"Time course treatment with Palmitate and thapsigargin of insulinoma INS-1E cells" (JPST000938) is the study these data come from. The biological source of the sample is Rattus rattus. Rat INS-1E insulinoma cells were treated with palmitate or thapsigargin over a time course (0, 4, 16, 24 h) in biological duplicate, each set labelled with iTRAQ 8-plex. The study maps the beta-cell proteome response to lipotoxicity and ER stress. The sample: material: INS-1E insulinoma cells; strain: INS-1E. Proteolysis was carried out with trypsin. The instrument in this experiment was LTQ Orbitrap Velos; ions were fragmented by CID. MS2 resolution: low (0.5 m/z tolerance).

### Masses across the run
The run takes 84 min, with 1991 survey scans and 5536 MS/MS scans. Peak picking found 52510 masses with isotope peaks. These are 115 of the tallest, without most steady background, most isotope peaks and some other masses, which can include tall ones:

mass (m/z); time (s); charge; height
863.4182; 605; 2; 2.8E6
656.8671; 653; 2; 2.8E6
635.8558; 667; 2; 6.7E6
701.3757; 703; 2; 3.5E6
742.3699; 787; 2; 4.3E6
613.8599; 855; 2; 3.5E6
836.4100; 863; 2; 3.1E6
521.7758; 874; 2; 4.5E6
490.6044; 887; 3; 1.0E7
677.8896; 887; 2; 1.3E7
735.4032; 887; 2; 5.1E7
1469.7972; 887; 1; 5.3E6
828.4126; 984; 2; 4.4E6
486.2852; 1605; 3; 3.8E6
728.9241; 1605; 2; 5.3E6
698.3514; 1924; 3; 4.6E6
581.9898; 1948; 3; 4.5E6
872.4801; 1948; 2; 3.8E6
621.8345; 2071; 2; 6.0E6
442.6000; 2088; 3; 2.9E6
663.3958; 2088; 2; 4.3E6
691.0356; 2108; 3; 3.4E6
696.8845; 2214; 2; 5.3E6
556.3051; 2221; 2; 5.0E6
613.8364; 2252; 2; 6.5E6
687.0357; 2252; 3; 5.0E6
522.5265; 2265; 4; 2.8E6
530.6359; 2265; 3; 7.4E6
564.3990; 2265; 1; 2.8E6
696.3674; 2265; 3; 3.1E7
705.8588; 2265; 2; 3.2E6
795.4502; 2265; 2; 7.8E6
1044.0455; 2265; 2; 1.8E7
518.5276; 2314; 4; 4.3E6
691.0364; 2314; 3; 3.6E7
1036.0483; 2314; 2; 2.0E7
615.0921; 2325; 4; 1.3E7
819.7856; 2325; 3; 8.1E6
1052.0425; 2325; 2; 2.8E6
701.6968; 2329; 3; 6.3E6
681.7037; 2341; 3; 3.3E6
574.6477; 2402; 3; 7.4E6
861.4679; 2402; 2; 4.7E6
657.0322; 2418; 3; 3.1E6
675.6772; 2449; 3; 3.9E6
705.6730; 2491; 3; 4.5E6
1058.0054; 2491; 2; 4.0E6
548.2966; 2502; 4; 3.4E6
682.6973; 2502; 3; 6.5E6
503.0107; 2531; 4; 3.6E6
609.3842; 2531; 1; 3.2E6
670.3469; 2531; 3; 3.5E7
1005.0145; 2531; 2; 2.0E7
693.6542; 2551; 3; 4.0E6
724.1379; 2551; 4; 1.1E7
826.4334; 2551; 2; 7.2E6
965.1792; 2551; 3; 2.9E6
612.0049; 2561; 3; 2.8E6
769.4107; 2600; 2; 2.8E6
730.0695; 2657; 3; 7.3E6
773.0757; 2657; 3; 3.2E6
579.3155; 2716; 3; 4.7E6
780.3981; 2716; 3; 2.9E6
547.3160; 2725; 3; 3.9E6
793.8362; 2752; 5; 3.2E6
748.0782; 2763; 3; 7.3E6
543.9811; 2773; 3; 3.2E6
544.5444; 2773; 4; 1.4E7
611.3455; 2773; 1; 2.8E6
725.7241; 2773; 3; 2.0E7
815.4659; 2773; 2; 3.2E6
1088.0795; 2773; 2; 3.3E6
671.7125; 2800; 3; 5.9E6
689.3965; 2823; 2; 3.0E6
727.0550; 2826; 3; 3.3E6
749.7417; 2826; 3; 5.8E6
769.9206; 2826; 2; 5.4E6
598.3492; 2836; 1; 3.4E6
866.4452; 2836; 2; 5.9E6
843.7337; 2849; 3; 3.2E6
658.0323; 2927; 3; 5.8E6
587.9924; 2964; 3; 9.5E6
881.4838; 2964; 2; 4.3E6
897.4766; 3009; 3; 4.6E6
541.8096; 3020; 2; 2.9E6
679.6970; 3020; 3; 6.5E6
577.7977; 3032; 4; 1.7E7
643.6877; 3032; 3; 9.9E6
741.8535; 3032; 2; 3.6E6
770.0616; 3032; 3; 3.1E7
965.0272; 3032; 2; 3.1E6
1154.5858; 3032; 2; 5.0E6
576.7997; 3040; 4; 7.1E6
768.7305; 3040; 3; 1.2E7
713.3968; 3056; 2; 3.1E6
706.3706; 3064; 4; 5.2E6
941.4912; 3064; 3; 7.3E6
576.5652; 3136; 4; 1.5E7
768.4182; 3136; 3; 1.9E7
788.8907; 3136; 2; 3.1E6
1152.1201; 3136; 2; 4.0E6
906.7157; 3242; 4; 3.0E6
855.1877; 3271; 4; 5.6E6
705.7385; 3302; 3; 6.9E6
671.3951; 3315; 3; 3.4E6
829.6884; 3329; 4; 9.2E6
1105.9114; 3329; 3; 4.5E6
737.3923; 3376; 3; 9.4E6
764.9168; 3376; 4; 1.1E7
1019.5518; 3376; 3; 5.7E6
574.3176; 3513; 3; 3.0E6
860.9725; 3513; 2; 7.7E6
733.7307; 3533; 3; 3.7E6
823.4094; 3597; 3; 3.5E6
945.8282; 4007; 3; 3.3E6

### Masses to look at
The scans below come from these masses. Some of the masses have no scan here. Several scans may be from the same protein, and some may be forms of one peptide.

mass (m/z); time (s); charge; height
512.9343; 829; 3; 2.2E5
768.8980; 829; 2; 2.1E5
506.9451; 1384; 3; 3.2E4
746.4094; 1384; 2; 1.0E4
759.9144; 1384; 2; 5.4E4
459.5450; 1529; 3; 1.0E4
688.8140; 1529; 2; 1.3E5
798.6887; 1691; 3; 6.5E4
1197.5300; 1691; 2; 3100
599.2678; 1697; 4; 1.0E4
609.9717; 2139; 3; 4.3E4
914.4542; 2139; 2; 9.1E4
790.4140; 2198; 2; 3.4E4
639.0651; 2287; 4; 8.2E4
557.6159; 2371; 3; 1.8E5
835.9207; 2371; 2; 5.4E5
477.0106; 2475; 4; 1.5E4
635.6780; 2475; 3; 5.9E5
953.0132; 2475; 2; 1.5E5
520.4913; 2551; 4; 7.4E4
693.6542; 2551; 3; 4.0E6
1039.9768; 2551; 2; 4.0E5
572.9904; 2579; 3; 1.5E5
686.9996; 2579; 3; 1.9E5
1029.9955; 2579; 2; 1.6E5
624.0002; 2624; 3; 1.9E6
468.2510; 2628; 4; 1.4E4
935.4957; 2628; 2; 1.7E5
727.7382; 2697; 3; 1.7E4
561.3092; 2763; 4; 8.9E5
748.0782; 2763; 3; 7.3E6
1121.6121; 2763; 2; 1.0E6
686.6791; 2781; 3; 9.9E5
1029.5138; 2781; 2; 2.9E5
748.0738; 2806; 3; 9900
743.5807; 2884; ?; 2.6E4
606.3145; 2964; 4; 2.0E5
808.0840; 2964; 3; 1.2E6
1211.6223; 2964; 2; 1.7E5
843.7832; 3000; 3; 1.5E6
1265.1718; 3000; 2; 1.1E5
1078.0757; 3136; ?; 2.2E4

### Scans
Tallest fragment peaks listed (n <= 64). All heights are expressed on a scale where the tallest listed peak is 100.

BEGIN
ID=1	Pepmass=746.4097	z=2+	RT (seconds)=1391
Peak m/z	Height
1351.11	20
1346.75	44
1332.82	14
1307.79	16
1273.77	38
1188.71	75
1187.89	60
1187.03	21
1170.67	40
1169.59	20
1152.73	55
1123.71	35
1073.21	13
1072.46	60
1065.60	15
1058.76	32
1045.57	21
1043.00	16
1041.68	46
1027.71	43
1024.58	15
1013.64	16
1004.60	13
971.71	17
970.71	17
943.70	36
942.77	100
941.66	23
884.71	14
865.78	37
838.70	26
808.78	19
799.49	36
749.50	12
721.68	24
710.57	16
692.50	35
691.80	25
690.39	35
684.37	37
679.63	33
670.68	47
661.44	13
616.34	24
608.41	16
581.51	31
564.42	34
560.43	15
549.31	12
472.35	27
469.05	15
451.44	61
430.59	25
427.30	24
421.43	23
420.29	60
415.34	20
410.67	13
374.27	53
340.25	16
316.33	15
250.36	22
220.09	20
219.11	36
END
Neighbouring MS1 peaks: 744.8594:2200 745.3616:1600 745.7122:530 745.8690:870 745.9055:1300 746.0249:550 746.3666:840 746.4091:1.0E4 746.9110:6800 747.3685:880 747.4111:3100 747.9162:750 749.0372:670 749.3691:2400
Rank 1: (+304.21)-DTYEEVK(+304.21)
Reliability: very high
Assignments: 420.29 (b1) | 421.43 (b1+i) | 451.44 (y1) | 661.44 (y3-H2O) | 679.63 (y3) | 684.37 (b3) | 808.78 (y4) | 942.77 (b5) | 943.70 (b5+i) | 971.71 (y5) | 1013.64 (a6) | 1041.68 (b6) | 1072.46 (y6)

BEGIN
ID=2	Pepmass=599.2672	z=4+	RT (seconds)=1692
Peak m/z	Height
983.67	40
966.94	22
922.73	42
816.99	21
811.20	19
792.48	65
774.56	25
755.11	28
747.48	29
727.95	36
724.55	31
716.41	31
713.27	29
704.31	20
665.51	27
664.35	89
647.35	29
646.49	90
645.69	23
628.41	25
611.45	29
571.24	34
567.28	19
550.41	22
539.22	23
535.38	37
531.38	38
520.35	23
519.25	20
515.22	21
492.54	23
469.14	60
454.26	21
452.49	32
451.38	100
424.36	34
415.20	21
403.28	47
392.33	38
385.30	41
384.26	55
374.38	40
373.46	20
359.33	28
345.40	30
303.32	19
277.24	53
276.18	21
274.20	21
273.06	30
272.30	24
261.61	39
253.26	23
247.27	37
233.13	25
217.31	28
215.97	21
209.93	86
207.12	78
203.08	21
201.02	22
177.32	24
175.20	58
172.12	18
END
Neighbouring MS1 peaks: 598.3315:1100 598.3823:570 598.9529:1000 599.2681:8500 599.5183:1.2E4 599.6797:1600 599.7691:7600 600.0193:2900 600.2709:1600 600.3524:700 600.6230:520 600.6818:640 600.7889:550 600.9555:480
Rank 1: (+304.21)-SQGSFEYQDTQDHDYGGR
Reliability: very high
Assignments: 175.20 (y1) | 272.30 (y3-NH3) | 392.33 (b1) | 520.35 (b2) | 567.28 (y5) | 646.49 (y11²⁺) | 664.35 (b4) | 665.51 (b4+i) | 704.31 (y6) | 724.55 (b10²⁺) | 727.95 (y12²⁺) | 792.48 (y13²⁺)

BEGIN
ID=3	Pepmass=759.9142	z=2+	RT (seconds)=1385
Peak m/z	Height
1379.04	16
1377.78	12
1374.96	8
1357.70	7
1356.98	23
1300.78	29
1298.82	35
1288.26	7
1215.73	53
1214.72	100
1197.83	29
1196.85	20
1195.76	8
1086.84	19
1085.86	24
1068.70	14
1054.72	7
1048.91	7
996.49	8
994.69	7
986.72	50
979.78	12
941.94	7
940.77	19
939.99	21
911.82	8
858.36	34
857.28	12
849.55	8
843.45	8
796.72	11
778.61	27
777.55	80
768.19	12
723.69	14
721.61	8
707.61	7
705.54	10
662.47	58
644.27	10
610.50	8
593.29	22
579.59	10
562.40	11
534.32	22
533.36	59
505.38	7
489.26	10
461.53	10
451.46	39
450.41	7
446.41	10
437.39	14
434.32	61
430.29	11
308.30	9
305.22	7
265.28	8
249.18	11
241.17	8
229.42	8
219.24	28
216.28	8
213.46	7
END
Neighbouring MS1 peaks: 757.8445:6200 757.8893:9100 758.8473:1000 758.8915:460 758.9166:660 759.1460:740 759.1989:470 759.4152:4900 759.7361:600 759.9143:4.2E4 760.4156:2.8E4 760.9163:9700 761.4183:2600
Rank 1: (+304.21)-EVEDYQK(+304.21)
Reliability: very high
Assignments: 434.32 (b1) | 451.46 (y1) | 505.38 (a2) | 533.36 (b2) | 534.32 (b2+i) | 562.40 (y2-NH3) | 579.59 (y2) | 662.47 (b3) | 777.55 (b4) | 778.61 (b4+i) | 986.72 (y5) | 1068.70 (b6) | 1085.86 (y6) | 1086.84 (y6+i)

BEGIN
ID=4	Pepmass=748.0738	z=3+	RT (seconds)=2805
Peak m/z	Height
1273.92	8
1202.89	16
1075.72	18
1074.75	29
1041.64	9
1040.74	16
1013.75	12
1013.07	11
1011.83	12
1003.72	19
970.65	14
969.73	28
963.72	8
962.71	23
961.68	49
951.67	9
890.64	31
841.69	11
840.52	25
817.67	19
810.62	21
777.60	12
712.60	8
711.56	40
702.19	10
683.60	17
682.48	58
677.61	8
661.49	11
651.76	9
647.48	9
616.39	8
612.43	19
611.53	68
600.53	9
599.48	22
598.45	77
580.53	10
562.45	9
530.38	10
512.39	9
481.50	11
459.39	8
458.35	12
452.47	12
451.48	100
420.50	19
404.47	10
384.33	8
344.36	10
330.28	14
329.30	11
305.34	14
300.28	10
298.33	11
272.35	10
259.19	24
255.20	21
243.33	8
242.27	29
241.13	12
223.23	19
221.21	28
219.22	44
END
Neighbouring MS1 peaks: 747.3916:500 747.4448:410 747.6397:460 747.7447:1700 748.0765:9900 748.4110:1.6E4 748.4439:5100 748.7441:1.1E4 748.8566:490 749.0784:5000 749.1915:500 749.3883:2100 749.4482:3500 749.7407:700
Rank 1: (+304.21)-GQATDIAIQAEEIM(+15.99)K(+304.21)
Reliability: very high
Assignments: 451.48 (y1) | 452.47 (y1+i) | 481.50 (b7²⁺) | 598.45 (y2) | 599.48 (y2+i) | 702.19 (b11²⁺) | 711.56 (y3) | 712.60 (y3+i) | 777.60 (b5) | 840.52 (y4) | 890.64 (b6) | 951.67 (y5-H2O) | 961.68 (b7) | 962.71 (b7+i) | 969.73 (y5) | 970.65 (y5+i) | 1040.74 (y6) | 1041.64 (y6+i) | 1074.75 (b8) | 1075.72 (b8+i) | 1202.89 (b9) | 1273.92 (b10)

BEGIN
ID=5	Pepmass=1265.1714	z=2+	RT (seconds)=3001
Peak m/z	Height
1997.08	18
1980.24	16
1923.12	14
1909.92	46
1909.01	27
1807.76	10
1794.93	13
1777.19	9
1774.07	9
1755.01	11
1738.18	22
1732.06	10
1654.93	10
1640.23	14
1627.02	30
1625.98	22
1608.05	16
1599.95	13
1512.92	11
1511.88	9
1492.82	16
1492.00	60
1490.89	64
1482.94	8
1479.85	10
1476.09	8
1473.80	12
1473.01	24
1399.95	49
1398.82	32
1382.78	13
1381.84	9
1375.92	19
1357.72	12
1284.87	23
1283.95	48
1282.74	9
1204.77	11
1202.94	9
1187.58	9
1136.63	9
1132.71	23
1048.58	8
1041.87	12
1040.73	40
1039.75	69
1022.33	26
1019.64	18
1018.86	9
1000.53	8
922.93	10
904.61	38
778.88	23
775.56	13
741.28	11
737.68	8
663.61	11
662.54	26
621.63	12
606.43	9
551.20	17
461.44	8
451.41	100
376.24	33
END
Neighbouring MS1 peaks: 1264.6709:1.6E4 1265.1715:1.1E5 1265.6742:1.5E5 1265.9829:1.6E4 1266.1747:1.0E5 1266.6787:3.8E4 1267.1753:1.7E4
Rank 1: (+304.21)-AGTQIENIDEDFRDGLK(+304.21)
Reliability: very high
Assignments: 376.24 (b1) | 451.41 (y1) | 621.63 (y3) | 662.54 (b4) | 663.61 (b4+i) | 775.56 (b5) | 904.61 (b6) | 1039.75 (y6) | 1040.73 (y6+i) | 1048.58 (y15²⁺) | 1283.95 (y8) | 1284.87 (y8+i) | 1357.72 (b10-H2O) | 1375.92 (b10) | 1381.84 (y9-NH3) | 1398.82 (y9) | 1490.89 (b11) | 1492.00 (b11+i) | 1511.88 (y10) | 1512.92 (y10+i) | 1608.05 (y11-H2O) | 1625.98 (y11) | 1755.01 (y12) | 1909.01 (b14)

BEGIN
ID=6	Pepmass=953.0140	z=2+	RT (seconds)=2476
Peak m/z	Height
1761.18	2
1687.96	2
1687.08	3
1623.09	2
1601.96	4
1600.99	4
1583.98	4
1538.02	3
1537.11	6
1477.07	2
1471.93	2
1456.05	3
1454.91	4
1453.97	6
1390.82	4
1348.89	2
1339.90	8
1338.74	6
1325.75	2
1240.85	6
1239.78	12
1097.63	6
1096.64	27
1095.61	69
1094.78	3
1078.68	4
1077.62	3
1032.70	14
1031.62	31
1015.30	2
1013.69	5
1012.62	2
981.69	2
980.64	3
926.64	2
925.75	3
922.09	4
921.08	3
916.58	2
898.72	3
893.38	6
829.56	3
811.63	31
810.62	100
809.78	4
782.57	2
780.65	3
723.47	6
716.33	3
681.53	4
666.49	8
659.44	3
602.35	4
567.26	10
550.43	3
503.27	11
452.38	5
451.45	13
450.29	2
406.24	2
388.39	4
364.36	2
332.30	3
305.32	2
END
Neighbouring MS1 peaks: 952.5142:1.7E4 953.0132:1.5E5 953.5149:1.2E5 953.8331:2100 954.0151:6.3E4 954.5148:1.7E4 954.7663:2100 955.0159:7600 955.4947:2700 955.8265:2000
Rank 1: (+304.21)-M(+15.99)DVGGLSDPYVK(+304.21)
Reliability: very high
Assignments: 451.45 (y1) | 452.38 (b1) | 550.43 (y2) | 567.26 (b2) | 666.49 (b3) | 723.47 (b4) | 810.62 (y4) | 811.63 (y4+i) | 925.75 (y5) | 926.64 (y5+i) | 980.64 (b7) | 981.69 (b7+i) | 1012.62 (y6) | 1077.62 (b8-H2O) | 1095.61 (b8) | 1096.64 (b8+i) | 1239.78 (y9) | 1240.85 (y9+i) | 1453.97 (y11)

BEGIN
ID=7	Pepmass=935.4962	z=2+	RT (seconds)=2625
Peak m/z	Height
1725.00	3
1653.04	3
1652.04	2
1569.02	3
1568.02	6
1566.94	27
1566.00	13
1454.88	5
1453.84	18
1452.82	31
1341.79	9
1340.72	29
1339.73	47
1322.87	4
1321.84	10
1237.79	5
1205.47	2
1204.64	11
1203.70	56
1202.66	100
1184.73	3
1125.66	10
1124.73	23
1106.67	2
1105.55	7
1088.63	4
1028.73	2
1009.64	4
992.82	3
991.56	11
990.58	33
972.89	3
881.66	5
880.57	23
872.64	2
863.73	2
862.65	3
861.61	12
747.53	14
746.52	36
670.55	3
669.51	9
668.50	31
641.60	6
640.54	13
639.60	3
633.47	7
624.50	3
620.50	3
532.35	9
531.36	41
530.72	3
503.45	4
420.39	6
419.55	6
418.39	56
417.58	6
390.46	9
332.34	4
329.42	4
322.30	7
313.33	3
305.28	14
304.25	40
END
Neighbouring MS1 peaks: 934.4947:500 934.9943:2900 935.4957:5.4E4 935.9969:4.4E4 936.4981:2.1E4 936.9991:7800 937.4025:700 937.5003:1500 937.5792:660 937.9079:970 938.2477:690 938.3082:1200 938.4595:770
Rank 1: (+304.21)-LIHPDEDISLEER
Reliability: very high
Assignments: 304.25 (y2) | 390.46 (a1) | 418.39 (b1) | 419.55 (b1+i) | 503.45 (a2) | 531.36 (b2) | 532.35 (b2+i) | 633.47 (y5) | 640.54 (a3) | 668.50 (b3) | 669.51 (b3+i) | 746.52 (y6) | 861.61 (y7) | 880.57 (b5) | 881.66 (b5+i) | 990.58 (y8) | 991.56 (y8+i) | 1009.64 (b6) | 1088.63 (y9-NH3) | 1105.55 (y9) | 1124.73 (b7) | 1125.66 (b7+i) | 1184.73 (y10-H2O) | 1202.66 (y10) | 1203.70 (y10+i) | 1237.79 (b8) | 1339.73 (y11) | 1340.72 (y11+i) | 1452.82 (y12) | 1453.84 (y12+i) | 1566.94 (b11) | 1568.02 (b11+i)

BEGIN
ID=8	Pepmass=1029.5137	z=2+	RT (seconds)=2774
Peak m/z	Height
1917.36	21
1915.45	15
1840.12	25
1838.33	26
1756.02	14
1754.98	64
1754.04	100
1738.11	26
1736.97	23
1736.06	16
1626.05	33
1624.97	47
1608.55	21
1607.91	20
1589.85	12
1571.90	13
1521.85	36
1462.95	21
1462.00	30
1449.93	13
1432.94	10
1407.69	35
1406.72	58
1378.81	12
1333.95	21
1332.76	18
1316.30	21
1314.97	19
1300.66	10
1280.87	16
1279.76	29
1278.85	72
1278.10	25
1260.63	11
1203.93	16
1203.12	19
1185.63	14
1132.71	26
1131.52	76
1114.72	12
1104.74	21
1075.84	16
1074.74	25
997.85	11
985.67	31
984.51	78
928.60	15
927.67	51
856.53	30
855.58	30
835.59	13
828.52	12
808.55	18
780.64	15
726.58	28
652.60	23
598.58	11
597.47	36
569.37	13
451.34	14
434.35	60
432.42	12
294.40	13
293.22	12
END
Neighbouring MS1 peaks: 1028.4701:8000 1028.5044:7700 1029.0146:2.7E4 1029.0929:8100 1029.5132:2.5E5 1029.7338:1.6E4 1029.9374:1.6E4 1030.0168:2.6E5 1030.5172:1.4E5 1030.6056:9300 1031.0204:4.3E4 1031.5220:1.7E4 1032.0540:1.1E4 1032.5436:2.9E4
Rank 1: (+304.21)-EYEEEFFQNSK(+304.21)
Reliability: very high
Assignments: 434.35 (b1) | 451.34 (y1) | 569.37 (a2) | 597.47 (b2) | 598.58 (b2+i) | 652.60 (y3) | 726.58 (b3) | 780.64 (y4) | 855.58 (b4) | 927.67 (y5) | 928.60 (y5+i) | 984.51 (b5) | 985.67 (b5+i) | 1074.74 (y6) | 1075.84 (y6+i) | 1131.52 (b6) | 1132.71 (b6+i) | 1260.63 (b7-H2O) | 1278.85 (b7) | 1279.76 (b7+i) | 1332.76 (y8) | 1378.81 (a8) | 1406.72 (b8) | 1407.69 (b8+i) | 1462.00 (y9) | 1462.95 (y9+i) | 1589.85 (b10-H2O) | 1607.91 (b10) | 1624.97 (y10) | 1626.05 (y10+i)

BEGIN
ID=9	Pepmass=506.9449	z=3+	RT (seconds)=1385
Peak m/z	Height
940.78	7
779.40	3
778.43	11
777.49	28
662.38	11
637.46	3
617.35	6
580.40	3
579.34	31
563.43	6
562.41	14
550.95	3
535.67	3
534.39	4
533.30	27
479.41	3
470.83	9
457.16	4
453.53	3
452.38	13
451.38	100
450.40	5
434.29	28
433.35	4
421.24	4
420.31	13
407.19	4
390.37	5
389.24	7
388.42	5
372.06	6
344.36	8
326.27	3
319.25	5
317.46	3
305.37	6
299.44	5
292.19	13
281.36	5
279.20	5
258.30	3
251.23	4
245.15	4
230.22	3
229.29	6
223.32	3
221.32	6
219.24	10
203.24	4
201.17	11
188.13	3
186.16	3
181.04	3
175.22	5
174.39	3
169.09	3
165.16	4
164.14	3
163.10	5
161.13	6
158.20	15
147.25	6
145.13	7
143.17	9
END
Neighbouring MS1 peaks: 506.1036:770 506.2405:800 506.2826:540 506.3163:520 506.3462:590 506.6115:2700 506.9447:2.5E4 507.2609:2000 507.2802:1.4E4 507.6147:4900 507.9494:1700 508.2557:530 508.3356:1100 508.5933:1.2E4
The same neutral mass as scan 3, in a different charge state and at about the same time. The peaks in common include scan 3's b1, b2, b3, b4, y1 and y2.
Rank 1: (+304.21)-EVEDYQK(+304.21)
Reliability: very high
Assignments: 420.31 (y4-H2O²⁺) | 433.35 (y1-H2O) | 434.29 (b1) | 451.38 (y1) | 452.38 (y1+i) | 470.83 (b5²⁺) | 533.30 (b2) | 534.39 (b2+i) | 562.41 (y2-NH3) | 563.43 (y2-NH3+i) | 579.34 (y2) | 580.40 (y2+i) | 662.38 (b3) | 777.49 (b4) | 778.43 (b4+i)

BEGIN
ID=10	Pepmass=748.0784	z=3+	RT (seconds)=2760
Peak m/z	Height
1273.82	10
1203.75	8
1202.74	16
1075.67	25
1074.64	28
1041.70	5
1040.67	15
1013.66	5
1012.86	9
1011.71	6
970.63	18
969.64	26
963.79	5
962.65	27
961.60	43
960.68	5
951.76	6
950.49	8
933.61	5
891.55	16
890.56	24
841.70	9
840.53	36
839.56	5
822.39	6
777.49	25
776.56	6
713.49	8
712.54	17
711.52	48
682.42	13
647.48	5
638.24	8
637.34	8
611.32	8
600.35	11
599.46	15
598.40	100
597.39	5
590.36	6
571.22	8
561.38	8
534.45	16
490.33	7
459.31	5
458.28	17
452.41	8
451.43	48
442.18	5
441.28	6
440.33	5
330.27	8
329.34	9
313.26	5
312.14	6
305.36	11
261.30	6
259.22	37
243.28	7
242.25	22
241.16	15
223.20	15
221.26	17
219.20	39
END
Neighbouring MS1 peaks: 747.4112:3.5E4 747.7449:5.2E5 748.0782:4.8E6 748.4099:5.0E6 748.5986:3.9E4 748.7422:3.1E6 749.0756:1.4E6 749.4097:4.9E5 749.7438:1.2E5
Same precursor as scan 4. The peaks in common include scan 4's b9, b10, y1, y2, y3, y4, y5 and y6.
Rank 1: (+304.21)-GQATDIAIQAEEIM(+15.99)K(+304.21)
Reliability: very high
Assignments: 451.43 (y1) | 452.41 (y1+i) | 490.33 (b2) | 561.38 (b3) | 598.40 (y2) | 599.46 (y2+i) | 637.34 (b10²⁺) | 711.52 (y3) | 712.54 (y3+i) | 777.49 (b5) | 840.53 (y4) | 890.56 (b6) | 891.55 (b6+i) | 961.60 (b7) | 962.65 (b7+i) | 969.64 (y5) | 970.63 (y5+i) | 1040.67 (y6) | 1041.70 (y6+i) | 1074.64 (b8) | 1202.74 (b9) | 1203.75 (b9+i) | 1273.82 (b10)

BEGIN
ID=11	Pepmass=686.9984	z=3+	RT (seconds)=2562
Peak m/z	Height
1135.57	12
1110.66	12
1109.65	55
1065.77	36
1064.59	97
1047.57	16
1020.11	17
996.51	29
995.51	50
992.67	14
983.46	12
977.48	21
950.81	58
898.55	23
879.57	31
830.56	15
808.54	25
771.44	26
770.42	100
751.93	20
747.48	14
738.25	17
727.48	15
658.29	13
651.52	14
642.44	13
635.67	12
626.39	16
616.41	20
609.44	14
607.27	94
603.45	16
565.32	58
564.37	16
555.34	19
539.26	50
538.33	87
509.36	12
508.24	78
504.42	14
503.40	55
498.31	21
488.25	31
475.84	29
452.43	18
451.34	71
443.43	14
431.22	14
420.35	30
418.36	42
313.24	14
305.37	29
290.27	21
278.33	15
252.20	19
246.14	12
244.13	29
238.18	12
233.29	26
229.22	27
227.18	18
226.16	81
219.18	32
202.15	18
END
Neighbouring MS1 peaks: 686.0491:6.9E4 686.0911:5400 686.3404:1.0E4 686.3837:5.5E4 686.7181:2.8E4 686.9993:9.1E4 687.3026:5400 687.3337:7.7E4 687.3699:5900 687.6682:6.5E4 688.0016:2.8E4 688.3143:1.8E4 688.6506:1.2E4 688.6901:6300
Rank 1: (+304.21)-IM(+15.99)DQAANPQYVW(+31.99)DR
Reliability: high
Assignments: 290.27 (y2) | 418.36 (b1) | 498.31 (y7²⁺) | 508.24 (y3) | 509.36 (y3+i) | 555.34 (y8²⁺) | 565.32 (b2) | 607.27 (y4) | 626.39 (y10²⁺) | 770.42 (y5) | 771.44 (y5+i) | 808.54 (b4) | 879.57 (b5) | 898.55 (y6) | 977.48 (y7-H2O) | 995.51 (y7) | 996.51 (y7+i) | 1064.59 (b7) | 1065.77 (b7+i) | 1109.65 (y8) | 1110.66 (y8+i)

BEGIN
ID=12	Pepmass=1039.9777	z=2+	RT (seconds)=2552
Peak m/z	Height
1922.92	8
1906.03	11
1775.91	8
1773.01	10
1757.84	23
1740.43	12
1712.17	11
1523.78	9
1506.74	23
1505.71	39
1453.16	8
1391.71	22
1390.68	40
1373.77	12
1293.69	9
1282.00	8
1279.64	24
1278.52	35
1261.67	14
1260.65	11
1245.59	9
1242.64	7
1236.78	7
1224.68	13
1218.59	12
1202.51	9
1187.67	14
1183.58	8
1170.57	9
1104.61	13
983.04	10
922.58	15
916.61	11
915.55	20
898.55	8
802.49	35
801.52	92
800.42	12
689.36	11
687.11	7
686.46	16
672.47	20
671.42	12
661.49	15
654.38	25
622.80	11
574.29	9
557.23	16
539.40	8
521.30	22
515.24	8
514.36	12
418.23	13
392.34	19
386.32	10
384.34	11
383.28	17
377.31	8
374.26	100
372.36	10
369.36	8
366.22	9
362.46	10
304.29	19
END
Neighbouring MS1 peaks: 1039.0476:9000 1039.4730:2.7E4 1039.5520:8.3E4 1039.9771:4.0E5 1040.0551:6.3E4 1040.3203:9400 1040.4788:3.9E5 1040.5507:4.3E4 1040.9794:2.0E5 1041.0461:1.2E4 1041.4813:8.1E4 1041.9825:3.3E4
Rank 1: (+304.21)-SFFDNISC(+57.02)DDNRER
Reliability: very high
Assignments: 304.29 (y2) | 392.34 (b1) | 521.30 (b2-H2O) | 539.40 (b2) | 574.29 (y4) | 671.42 (y5-H2O) | 672.47 (y5-NH3) | 686.46 (b3) | 689.36 (y5) | 801.52 (b4) | 802.49 (b4+i) | 898.55 (b5-NH3) | 915.55 (b5) | 916.61 (b5+i) | 1260.65 (y10-H2O) | 1261.67 (y10-NH3) | 1278.52 (y10) | 1279.64 (y10+i) | 1373.77 (b9-NH3) | 1390.68 (b9) | 1391.71 (b9+i) | 1505.71 (b10) | 1506.74 (b10+i) | 1523.78 (y12-NH3) | 1757.84 (b12-H2O) | 1775.91 (b12)

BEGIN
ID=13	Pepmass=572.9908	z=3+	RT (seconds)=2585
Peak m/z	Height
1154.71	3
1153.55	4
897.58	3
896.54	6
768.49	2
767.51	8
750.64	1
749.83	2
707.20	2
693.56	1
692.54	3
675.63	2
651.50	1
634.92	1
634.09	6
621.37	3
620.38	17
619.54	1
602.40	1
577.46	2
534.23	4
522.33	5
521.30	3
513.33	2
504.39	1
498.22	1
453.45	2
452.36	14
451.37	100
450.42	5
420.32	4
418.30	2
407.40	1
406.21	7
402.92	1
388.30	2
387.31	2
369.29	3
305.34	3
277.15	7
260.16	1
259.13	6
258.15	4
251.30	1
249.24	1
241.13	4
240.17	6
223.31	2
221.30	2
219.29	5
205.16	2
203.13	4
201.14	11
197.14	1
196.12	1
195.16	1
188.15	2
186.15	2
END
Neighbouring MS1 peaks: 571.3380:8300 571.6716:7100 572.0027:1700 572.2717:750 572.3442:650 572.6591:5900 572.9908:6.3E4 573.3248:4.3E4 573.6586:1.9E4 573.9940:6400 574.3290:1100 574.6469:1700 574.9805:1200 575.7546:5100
Rank 1: (+304.21)-DTVFEEQIK(+304.21)
Reliability: very high
Assignments: 420.32 (b1) | 451.37 (y1) | 452.36 (y1+i) | 521.30 (b2) | 620.38 (b3) | 621.37 (b3+i) | 634.09 (b8²⁺) | 692.54 (y3) | 693.56 (y3+i) | 767.51 (b4) | 768.49 (b4+i) | 896.54 (b5) | 897.58 (b5+i) | 1153.55 (b7) | 1154.71 (b7+i)

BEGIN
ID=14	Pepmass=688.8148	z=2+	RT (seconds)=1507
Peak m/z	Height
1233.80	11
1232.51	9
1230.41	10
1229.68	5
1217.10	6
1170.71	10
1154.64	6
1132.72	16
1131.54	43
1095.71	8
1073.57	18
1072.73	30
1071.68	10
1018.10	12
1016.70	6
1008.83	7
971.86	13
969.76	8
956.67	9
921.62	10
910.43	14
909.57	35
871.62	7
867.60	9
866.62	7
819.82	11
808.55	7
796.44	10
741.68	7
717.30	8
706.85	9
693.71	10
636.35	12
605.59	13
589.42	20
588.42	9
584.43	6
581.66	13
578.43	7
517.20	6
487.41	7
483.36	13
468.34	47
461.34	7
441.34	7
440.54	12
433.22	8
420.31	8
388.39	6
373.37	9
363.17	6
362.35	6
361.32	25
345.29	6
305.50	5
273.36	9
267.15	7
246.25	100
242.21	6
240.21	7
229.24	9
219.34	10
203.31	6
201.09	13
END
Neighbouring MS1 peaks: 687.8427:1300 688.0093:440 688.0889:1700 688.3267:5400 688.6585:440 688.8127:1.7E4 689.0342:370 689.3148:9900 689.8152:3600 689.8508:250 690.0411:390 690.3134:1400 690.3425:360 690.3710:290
Rank 1: (+304.21)-YLC(+57.02)C(+57.02)DDAR
Reliability: high
Assignments: 229.24 (y2-NH3) | 246.25 (y2) | 361.32 (y3) | 362.35 (y3+i) | 468.34 (b1) | 636.35 (y5) | 741.68 (b3) | 796.44 (y6) | 909.57 (y7) | 910.43 (y7+i) | 1016.70 (b5) | 1131.54 (b6) | 1132.72 (b6+i)

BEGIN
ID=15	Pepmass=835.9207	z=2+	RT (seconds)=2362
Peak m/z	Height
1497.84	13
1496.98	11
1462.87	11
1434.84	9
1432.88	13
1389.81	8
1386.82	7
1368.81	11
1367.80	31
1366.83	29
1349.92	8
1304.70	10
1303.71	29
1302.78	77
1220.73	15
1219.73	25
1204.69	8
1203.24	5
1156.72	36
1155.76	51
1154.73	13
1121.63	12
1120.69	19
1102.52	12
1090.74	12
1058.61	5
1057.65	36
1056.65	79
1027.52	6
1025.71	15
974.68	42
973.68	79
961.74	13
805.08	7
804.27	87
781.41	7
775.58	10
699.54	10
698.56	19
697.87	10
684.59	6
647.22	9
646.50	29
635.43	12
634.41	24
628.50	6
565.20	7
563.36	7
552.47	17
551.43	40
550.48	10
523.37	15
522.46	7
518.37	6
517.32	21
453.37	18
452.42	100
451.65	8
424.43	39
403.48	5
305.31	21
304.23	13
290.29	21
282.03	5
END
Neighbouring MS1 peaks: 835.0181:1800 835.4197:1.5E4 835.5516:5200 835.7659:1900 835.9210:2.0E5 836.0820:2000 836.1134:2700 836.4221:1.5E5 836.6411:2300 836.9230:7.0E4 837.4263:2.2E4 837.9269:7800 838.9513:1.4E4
Rank 1: (+304.21)-FVM(+15.99)PTEENIDR
Reliability: very high
Assignments: 290.29 (y2) | 403.48 (y3) | 424.43 (a1) | 452.42 (b1) | 453.37 (b1+i) | 517.32 (y4) | 518.37 (y4+i) | 523.37 (a2) | 551.43 (b2) | 552.47 (b2+i) | 628.50 (y5-H2O) | 646.50 (y5) | 698.56 (b3) | 699.54 (b3+i) | 775.58 (y6) | 973.68 (y8) | 974.68 (y8+i) | 1025.71 (b6) | 1120.69 (y9) | 1121.63 (y9+i) | 1154.73 (b7) | 1219.73 (y10) | 1220.73 (y10+i) | 1496.98 (b10) | 1497.84 (b10+i)

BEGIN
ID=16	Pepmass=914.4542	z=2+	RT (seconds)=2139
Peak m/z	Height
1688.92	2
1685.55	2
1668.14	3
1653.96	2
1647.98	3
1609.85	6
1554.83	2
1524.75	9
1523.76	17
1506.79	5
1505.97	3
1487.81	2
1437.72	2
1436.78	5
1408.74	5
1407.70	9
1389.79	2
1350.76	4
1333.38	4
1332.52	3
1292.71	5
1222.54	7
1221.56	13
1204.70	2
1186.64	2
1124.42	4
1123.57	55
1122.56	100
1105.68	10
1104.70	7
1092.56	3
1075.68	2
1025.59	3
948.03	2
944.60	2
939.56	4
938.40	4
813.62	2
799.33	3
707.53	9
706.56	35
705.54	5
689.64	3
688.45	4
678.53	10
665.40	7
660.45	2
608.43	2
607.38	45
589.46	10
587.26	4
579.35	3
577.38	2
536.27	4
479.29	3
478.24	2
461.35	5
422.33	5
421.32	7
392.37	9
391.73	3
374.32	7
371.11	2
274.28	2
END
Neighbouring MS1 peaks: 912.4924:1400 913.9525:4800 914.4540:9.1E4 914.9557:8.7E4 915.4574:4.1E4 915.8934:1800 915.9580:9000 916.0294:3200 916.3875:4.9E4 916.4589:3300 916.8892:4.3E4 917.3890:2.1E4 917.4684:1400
Rank 1: (+304.21)-SSQVPSGSEEDFVR
Reliability: very high
Assignments: 274.28 (y2) | 392.37 (b1) | 421.32 (y3) | 461.35 (b2-H2O) | 479.29 (b2) | 536.27 (y4) | 579.35 (a3) | 589.46 (b3-H2O) | 607.38 (b3) | 608.43 (b3+i) | 665.40 (y5) | 678.53 (a4) | 688.45 (b4-H2O) | 706.56 (b4) | 707.53 (b4+i) | 938.40 (y8) | 1025.59 (y9) | 1104.70 (y10-H2O) | 1105.68 (y10-NH3) | 1122.56 (y10) | 1123.57 (y10+i) | 1204.70 (y11-NH3) | 1221.56 (y11) | 1222.54 (y11+i) | 1292.71 (b10) | 1389.79 (b11-H2O) | 1407.70 (b11) | 1408.74 (b11+i) | 1436.78 (y13) | 1437.72 (y13+i) | 1554.83 (b12) | 1653.96 (b13)

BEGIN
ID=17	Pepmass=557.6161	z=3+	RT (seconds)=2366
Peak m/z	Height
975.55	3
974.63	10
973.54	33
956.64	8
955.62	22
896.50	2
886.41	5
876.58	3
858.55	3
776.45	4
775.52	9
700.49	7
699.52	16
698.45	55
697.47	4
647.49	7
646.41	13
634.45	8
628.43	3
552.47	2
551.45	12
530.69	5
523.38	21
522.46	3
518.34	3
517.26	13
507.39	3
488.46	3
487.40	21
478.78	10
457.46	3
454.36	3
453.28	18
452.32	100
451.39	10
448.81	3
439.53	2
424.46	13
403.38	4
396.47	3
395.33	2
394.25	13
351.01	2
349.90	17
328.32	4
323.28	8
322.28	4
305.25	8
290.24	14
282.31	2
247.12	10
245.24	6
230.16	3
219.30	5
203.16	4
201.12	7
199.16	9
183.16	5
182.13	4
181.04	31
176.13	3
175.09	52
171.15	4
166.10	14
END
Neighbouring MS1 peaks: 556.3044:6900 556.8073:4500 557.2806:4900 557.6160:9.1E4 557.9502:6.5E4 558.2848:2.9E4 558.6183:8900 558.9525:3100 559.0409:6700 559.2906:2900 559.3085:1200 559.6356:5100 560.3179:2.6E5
The same neutral mass as scan 15, in a different charge state and at about the same time. Recurring here: scan 15's b2, b3, y2, y3, y4, y5, y6 and y8.
Rank 1: (+304.21)-FVM(+15.99)PTEENIDR
Reliability: very high
Assignments: 175.09 (y1) | 290.24 (y2) | 349.90 (b3²⁺) | 403.38 (y3) | 424.46 (a1) | 448.81 (b5²⁺) | 452.32 (b1) | 453.28 (b1+i) | 487.40 (y8²⁺) | 517.26 (y4) | 518.34 (y4+i) | 523.38 (a2) | 551.45 (b2) | 552.47 (b2+i) | 628.43 (y5-H2O) | 646.41 (y5) | 647.49 (y5+i) | 698.45 (b3) | 699.52 (b3+i) | 775.52 (y6) | 776.45 (y6+i) | 876.58 (y7) | 896.50 (b5) | 973.54 (y8) | 974.63 (y8+i)

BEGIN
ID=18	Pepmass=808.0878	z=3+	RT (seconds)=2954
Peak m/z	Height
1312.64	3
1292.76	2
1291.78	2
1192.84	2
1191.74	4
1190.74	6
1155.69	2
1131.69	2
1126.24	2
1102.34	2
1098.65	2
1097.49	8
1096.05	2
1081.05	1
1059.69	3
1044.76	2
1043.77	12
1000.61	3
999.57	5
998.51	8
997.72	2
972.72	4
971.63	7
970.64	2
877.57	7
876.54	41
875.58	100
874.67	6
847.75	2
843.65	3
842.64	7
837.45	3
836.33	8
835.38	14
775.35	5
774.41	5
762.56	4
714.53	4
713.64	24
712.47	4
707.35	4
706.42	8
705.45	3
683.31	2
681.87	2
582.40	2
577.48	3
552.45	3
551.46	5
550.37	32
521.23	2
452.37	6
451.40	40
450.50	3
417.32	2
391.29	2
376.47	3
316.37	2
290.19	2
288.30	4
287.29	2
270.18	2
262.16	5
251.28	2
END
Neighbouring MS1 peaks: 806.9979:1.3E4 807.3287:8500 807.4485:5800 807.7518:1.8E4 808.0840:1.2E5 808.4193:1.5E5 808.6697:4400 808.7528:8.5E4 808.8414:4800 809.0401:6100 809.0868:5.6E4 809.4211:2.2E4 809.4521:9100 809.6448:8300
Rank 1: (+304.21)-AAEEGIPAFTC(+57.02)EEYVK(+304.21)
Reliability: very high
Assignments: 376.47 (b1) | 451.40 (y1) | 452.37 (y1+i) | 550.37 (y2) | 551.46 (y2+i) | 705.45 (b4) | 713.64 (y3) | 714.53 (y3+i) | 762.56 (b5) | 774.41 (y10²⁺) | 842.64 (y4) | 843.65 (y4+i) | 875.58 (b6) | 876.54 (b6+i) | 971.63 (y5) | 1043.77 (b8) | 1044.76 (b8+i) | 1131.69 (y6) | 1190.74 (b9) | 1191.74 (b9+i) | 1291.78 (b10) | 1292.76 (b10+i)

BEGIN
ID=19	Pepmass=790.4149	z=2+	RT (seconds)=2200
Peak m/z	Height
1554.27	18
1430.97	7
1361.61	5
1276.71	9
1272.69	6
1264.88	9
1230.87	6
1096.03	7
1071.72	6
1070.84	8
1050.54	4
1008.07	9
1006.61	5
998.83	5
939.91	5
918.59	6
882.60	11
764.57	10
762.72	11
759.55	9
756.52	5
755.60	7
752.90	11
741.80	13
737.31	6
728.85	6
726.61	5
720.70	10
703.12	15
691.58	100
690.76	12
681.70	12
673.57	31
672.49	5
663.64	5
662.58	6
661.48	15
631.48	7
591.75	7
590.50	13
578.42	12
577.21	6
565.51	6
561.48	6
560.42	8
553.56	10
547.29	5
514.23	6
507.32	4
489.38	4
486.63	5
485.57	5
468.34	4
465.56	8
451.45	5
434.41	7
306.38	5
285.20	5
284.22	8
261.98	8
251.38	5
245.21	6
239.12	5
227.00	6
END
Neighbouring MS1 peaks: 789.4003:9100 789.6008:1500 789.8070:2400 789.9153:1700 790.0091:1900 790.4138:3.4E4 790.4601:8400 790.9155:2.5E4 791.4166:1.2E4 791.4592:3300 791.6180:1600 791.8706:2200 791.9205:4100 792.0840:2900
Rank 1: no confident match

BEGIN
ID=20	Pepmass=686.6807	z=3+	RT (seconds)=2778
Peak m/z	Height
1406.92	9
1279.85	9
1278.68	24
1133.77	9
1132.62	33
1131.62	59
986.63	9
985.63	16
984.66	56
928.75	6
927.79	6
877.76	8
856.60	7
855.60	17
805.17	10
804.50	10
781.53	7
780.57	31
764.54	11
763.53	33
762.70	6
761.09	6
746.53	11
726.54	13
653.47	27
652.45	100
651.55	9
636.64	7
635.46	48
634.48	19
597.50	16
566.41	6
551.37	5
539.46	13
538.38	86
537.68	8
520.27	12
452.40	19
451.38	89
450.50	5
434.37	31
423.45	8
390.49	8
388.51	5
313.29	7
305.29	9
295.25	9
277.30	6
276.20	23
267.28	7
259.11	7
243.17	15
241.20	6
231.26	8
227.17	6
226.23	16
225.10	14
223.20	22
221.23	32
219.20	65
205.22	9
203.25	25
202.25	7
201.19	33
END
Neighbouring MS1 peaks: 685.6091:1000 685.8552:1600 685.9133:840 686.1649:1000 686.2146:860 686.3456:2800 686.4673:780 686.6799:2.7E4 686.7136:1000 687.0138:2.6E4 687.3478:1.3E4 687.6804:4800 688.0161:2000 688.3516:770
The same neutral mass as scan 8, in a different charge state and at about the same time. Shared peaks include that scan's b4, b5, b6, b7, y1, y3, y4 and y5.
Rank 1: (+304.21)-EYEEEFFQNSK(+304.21)
Reliability: very high
Assignments: 226.23 (y1²⁺) | 434.37 (b1) | 451.38 (y1) | 452.40 (y1+i) | 538.38 (y2) | 539.46 (y2+i) | 566.41 (b6²⁺) | 597.50 (b2) | 634.48 (y3-H2O) | 635.46 (y3-NH3) | 636.64 (y3-NH3+i) | 652.45 (y3) | 653.47 (y3+i) | 726.54 (b3) | 761.09 (b9²⁺) | 763.53 (y4-NH3) | 764.54 (y4-NH3+i) | 780.57 (y4) | 781.53 (y4+i) | 855.60 (b4) | 856.60 (b4+i) | 927.79 (y5) | 984.66 (b5) | 985.63 (b5+i) | 1131.62 (b6) | 1132.62 (b6+i) | 1278.68 (b7) | 1279.85 (b7+i)

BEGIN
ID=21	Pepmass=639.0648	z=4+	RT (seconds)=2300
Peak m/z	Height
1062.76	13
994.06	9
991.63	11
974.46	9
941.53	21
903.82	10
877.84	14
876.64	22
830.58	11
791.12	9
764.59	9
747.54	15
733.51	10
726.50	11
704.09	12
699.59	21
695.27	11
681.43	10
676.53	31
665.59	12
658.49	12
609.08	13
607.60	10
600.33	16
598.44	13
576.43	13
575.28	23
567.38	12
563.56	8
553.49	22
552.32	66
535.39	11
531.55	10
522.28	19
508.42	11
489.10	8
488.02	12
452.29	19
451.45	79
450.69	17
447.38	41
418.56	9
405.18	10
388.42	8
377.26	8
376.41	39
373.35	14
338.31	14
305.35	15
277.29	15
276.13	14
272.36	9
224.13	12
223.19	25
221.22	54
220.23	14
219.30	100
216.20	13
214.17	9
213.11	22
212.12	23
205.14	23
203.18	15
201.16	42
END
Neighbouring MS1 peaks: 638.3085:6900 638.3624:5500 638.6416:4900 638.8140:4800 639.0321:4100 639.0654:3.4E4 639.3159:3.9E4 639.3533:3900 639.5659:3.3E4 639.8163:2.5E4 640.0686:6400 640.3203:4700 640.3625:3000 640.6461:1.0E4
Rank 1: (+304.21)-AAQTAEDAM(+15.99)QIMEQM(+31.99)TK(+304.21)
Reliability: very low
Other contenders: (+304.21)-AAQTAEDAM(+15.99)QIM(+31.99)EQMTK(+304.21) (very low); (+304.21)-AAQTAEDAMQIM(+15.99)EQM(+31.99)TK(+304.21) (very low)
Assignments, assuming the first: 376.41 (b1) | 377.26 (b1+i) | 447.38 (b2) | 451.45 (y1) | 452.29 (y1+i) | 535.39 (y2-NH3) | 552.32 (y2) | 553.49 (y2+i) | 609.08 (y7²⁺) | 658.49 (b4-H2O) | 676.53 (b4) | 747.54 (b5) | 876.64 (b6) | 991.63 (b7)

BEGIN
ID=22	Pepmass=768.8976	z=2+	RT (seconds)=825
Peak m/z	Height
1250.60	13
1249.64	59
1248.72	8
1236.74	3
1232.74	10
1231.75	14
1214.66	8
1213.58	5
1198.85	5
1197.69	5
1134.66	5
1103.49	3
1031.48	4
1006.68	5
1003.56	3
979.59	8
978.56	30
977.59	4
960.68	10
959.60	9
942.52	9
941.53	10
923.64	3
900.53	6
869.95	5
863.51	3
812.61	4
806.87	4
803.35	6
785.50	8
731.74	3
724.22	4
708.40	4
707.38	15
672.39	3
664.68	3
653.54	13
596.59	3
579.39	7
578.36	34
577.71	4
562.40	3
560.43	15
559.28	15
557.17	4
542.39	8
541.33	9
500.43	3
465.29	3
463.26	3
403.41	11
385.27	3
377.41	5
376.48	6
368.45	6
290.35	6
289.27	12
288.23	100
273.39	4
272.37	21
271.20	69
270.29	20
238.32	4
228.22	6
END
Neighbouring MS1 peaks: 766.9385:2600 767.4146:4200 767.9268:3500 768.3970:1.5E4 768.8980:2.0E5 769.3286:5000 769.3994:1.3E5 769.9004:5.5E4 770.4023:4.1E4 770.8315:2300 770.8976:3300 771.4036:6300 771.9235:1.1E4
Rank 1: (+304.21)-ASDEVGDRDLR
Reliability: very high
Assignments: 270.29 (y2-H2O) | 271.20 (y2-NH3) | 288.23 (y2) | 385.27 (y3-H2O) | 403.41 (y3) | 463.26 (b2) | 541.33 (y4-H2O) | 559.28 (y4) | 560.43 (b3-H2O) | 578.36 (b3) | 579.39 (b3+i) | 707.38 (b4) | 708.40 (b4+i) | 863.51 (b6) | 941.53 (y8-H2O) | 959.60 (y8) | 978.56 (b7) | 979.59 (b7+i) | 1134.66 (b8) | 1231.75 (b9-H2O) | 1232.74 (b9-H2O+i) | 1249.64 (b9) | 1250.60 (b9+i)

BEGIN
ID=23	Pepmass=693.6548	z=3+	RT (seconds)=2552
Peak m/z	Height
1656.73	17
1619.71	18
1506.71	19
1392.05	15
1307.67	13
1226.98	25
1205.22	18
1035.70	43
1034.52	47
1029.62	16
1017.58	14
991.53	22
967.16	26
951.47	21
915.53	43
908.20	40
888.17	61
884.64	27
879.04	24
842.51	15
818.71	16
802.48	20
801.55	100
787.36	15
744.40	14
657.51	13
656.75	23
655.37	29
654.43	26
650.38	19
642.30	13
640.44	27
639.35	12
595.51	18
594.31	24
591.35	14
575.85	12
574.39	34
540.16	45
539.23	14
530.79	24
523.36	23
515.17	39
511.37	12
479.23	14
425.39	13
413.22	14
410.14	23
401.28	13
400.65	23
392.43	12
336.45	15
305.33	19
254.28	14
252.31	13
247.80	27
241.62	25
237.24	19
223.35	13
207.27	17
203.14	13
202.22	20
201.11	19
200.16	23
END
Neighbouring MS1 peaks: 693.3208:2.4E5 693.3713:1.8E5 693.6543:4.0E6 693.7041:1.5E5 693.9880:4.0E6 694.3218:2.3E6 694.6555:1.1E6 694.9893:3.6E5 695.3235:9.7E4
Same neutral mass as scan 12, in a different charge state and at about the same time. Shared peaks include scan 12's b1, b2, b4, b5 and y4.
Rank 1: (+304.21)-SFFDNISC(+57.02)DDNRER
Reliability: high
Assignments: 392.43 (b1) | 511.37 (a2) | 515.17 (b6²⁺) | 539.23 (b2) | 574.39 (y4) | 744.40 (b10-H2O²⁺) | 787.36 (y6-NH3) | 801.55 (b4) | 802.48 (b4+i) | 888.17 (b12²⁺) | 915.53 (b5) | 1619.71 (b11)

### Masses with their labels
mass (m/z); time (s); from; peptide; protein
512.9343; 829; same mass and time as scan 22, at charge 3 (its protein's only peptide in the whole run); (+304.21)-ASDEVGDRDLR; Txlna (rests on one peptide)
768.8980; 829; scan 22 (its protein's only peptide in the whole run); (+304.21)-ASDEVGDRDLR; Txlna (rests on one peptide)
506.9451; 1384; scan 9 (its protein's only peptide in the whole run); (+304.21)-EVEDYQK(+304.21); Mrps35 (rests on one peptide)
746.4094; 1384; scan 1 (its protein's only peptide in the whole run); (+304.21)-DTYEEVK(+304.21); Pcyt2 (rests on one peptide)
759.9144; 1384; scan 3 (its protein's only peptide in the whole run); (+304.21)-EVEDYQK(+304.21); Mrps35 (rests on one peptide)
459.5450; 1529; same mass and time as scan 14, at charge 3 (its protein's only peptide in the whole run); (+304.21)-YLC(+57.02)C(+57.02)DDAR; Raph1 (rests on one peptide)
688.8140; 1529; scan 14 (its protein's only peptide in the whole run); (+304.21)-YLC(+57.02)C(+57.02)DDAR; Raph1 (rests on one peptide)
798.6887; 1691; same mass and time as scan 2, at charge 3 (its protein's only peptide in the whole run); (+304.21)-SQGSFEYQDTQDHDYGGR; Bsn (rests on one peptide)
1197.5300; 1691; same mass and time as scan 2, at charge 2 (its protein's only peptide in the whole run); (+304.21)-SQGSFEYQDTQDHDYGGR; Bsn (rests on one peptide)
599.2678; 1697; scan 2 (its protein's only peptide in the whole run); (+304.21)-SQGSFEYQDTQDHDYGGR; Bsn (rests on one peptide)
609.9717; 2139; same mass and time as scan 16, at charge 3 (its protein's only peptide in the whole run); (+304.21)-SSQVPSGSEEDFVR; Il6st (rests on one peptide)
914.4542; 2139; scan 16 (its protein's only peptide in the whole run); (+304.21)-SSQVPSGSEEDFVR; Il6st (rests on one peptide)
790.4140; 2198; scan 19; unassigned; -
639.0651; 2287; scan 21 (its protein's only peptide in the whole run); (+304.21)-AAQTAEDAM(+15.99)QIMEQM(+31.99)TK(+304.21) (site uncertain); Clip1 (rests on one peptide)
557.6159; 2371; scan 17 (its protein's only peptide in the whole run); (+304.21)-FVM(+15.99)PTEENIDR; Scfd1 (rests on one peptide)
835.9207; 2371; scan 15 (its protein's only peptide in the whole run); (+304.21)-FVM(+15.99)PTEENIDR; Scfd1 (rests on one peptide)
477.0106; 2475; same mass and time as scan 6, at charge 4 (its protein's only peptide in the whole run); (+304.21)-M(+15.99)DVGGLSDPYVK(+304.21); Syt5 (or a close relative) (rests on one peptide)
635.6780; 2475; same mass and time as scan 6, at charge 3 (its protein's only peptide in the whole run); (+304.21)-M(+15.99)DVGGLSDPYVK(+304.21); Syt5 (or a close relative) (rests on one peptide)
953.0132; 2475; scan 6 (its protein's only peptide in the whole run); (+304.21)-M(+15.99)DVGGLSDPYVK(+304.21); Syt5 (or a close relative) (rests on one peptide)
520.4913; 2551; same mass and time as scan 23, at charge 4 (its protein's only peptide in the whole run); (+304.21)-SFFDNISC(+57.02)DDNRER; Lsm14a (rests on one peptide)
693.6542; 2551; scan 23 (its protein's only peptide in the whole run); (+304.21)-SFFDNISC(+57.02)DDNRER; Lsm14a (rests on one peptide)
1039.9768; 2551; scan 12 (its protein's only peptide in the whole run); (+304.21)-SFFDNISC(+57.02)DDNRER; Lsm14a (rests on one peptide)
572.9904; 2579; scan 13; (+304.21)-DTVFEEQIK(+304.21); Myo5a
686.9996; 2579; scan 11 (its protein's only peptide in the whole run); (+304.21)-IM(+15.99)DQAANPQYVW(+31.99)DR; Clasp1 (rests on one peptide)
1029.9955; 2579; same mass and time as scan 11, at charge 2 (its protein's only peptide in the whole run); (+304.21)-IM(+15.99)DQAANPQYVW(+31.99)DR; Clasp1 (rests on one peptide)
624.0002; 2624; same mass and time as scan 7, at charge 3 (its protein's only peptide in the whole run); (+304.21)-LIHPDEDISLEER; Zfp207 (rests on one peptide)
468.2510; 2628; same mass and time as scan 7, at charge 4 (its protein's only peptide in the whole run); (+304.21)-LIHPDEDISLEER; Zfp207 (rests on one peptide)
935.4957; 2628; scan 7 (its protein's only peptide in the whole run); (+304.21)-LIHPDEDISLEER; Zfp207 (rests on one peptide)
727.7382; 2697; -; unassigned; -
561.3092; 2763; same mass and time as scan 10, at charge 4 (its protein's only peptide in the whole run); (+304.21)-GQATDIAIQAEEIM(+15.99)K(+304.21); Clpp (rests on one peptide)
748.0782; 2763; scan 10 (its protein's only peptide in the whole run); (+304.21)-GQATDIAIQAEEIM(+15.99)K(+304.21); Clpp (rests on one peptide)
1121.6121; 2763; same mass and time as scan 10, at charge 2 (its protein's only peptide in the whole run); (+304.21)-GQATDIAIQAEEIM(+15.99)K(+304.21); Clpp (rests on one peptide)
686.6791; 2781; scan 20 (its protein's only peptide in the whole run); (+304.21)-EYEEEFFQNSK(+304.21); Opa1 (rests on one peptide)
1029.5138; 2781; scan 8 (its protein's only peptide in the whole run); (+304.21)-EYEEEFFQNSK(+304.21); Opa1 (rests on one peptide)
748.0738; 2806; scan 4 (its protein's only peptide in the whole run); (+304.21)-GQATDIAIQAEEIM(+15.99)K(+304.21); Clpp (rests on one peptide)
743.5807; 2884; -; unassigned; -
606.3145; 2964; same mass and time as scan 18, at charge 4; (+304.21)-AAEEGIPAFTC(+57.02)EEYVK(+304.21); Dis3
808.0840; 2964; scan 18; (+304.21)-AAEEGIPAFTC(+57.02)EEYVK(+304.21); Dis3
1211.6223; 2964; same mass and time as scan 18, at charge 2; (+304.21)-AAEEGIPAFTC(+57.02)EEYVK(+304.21); Dis3
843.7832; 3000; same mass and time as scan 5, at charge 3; (+304.21)-AGTQIENIDEDFRDGLK(+304.21); Actn4
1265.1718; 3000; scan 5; (+304.21)-AGTQIENIDEDFRDGLK(+304.21); Actn4
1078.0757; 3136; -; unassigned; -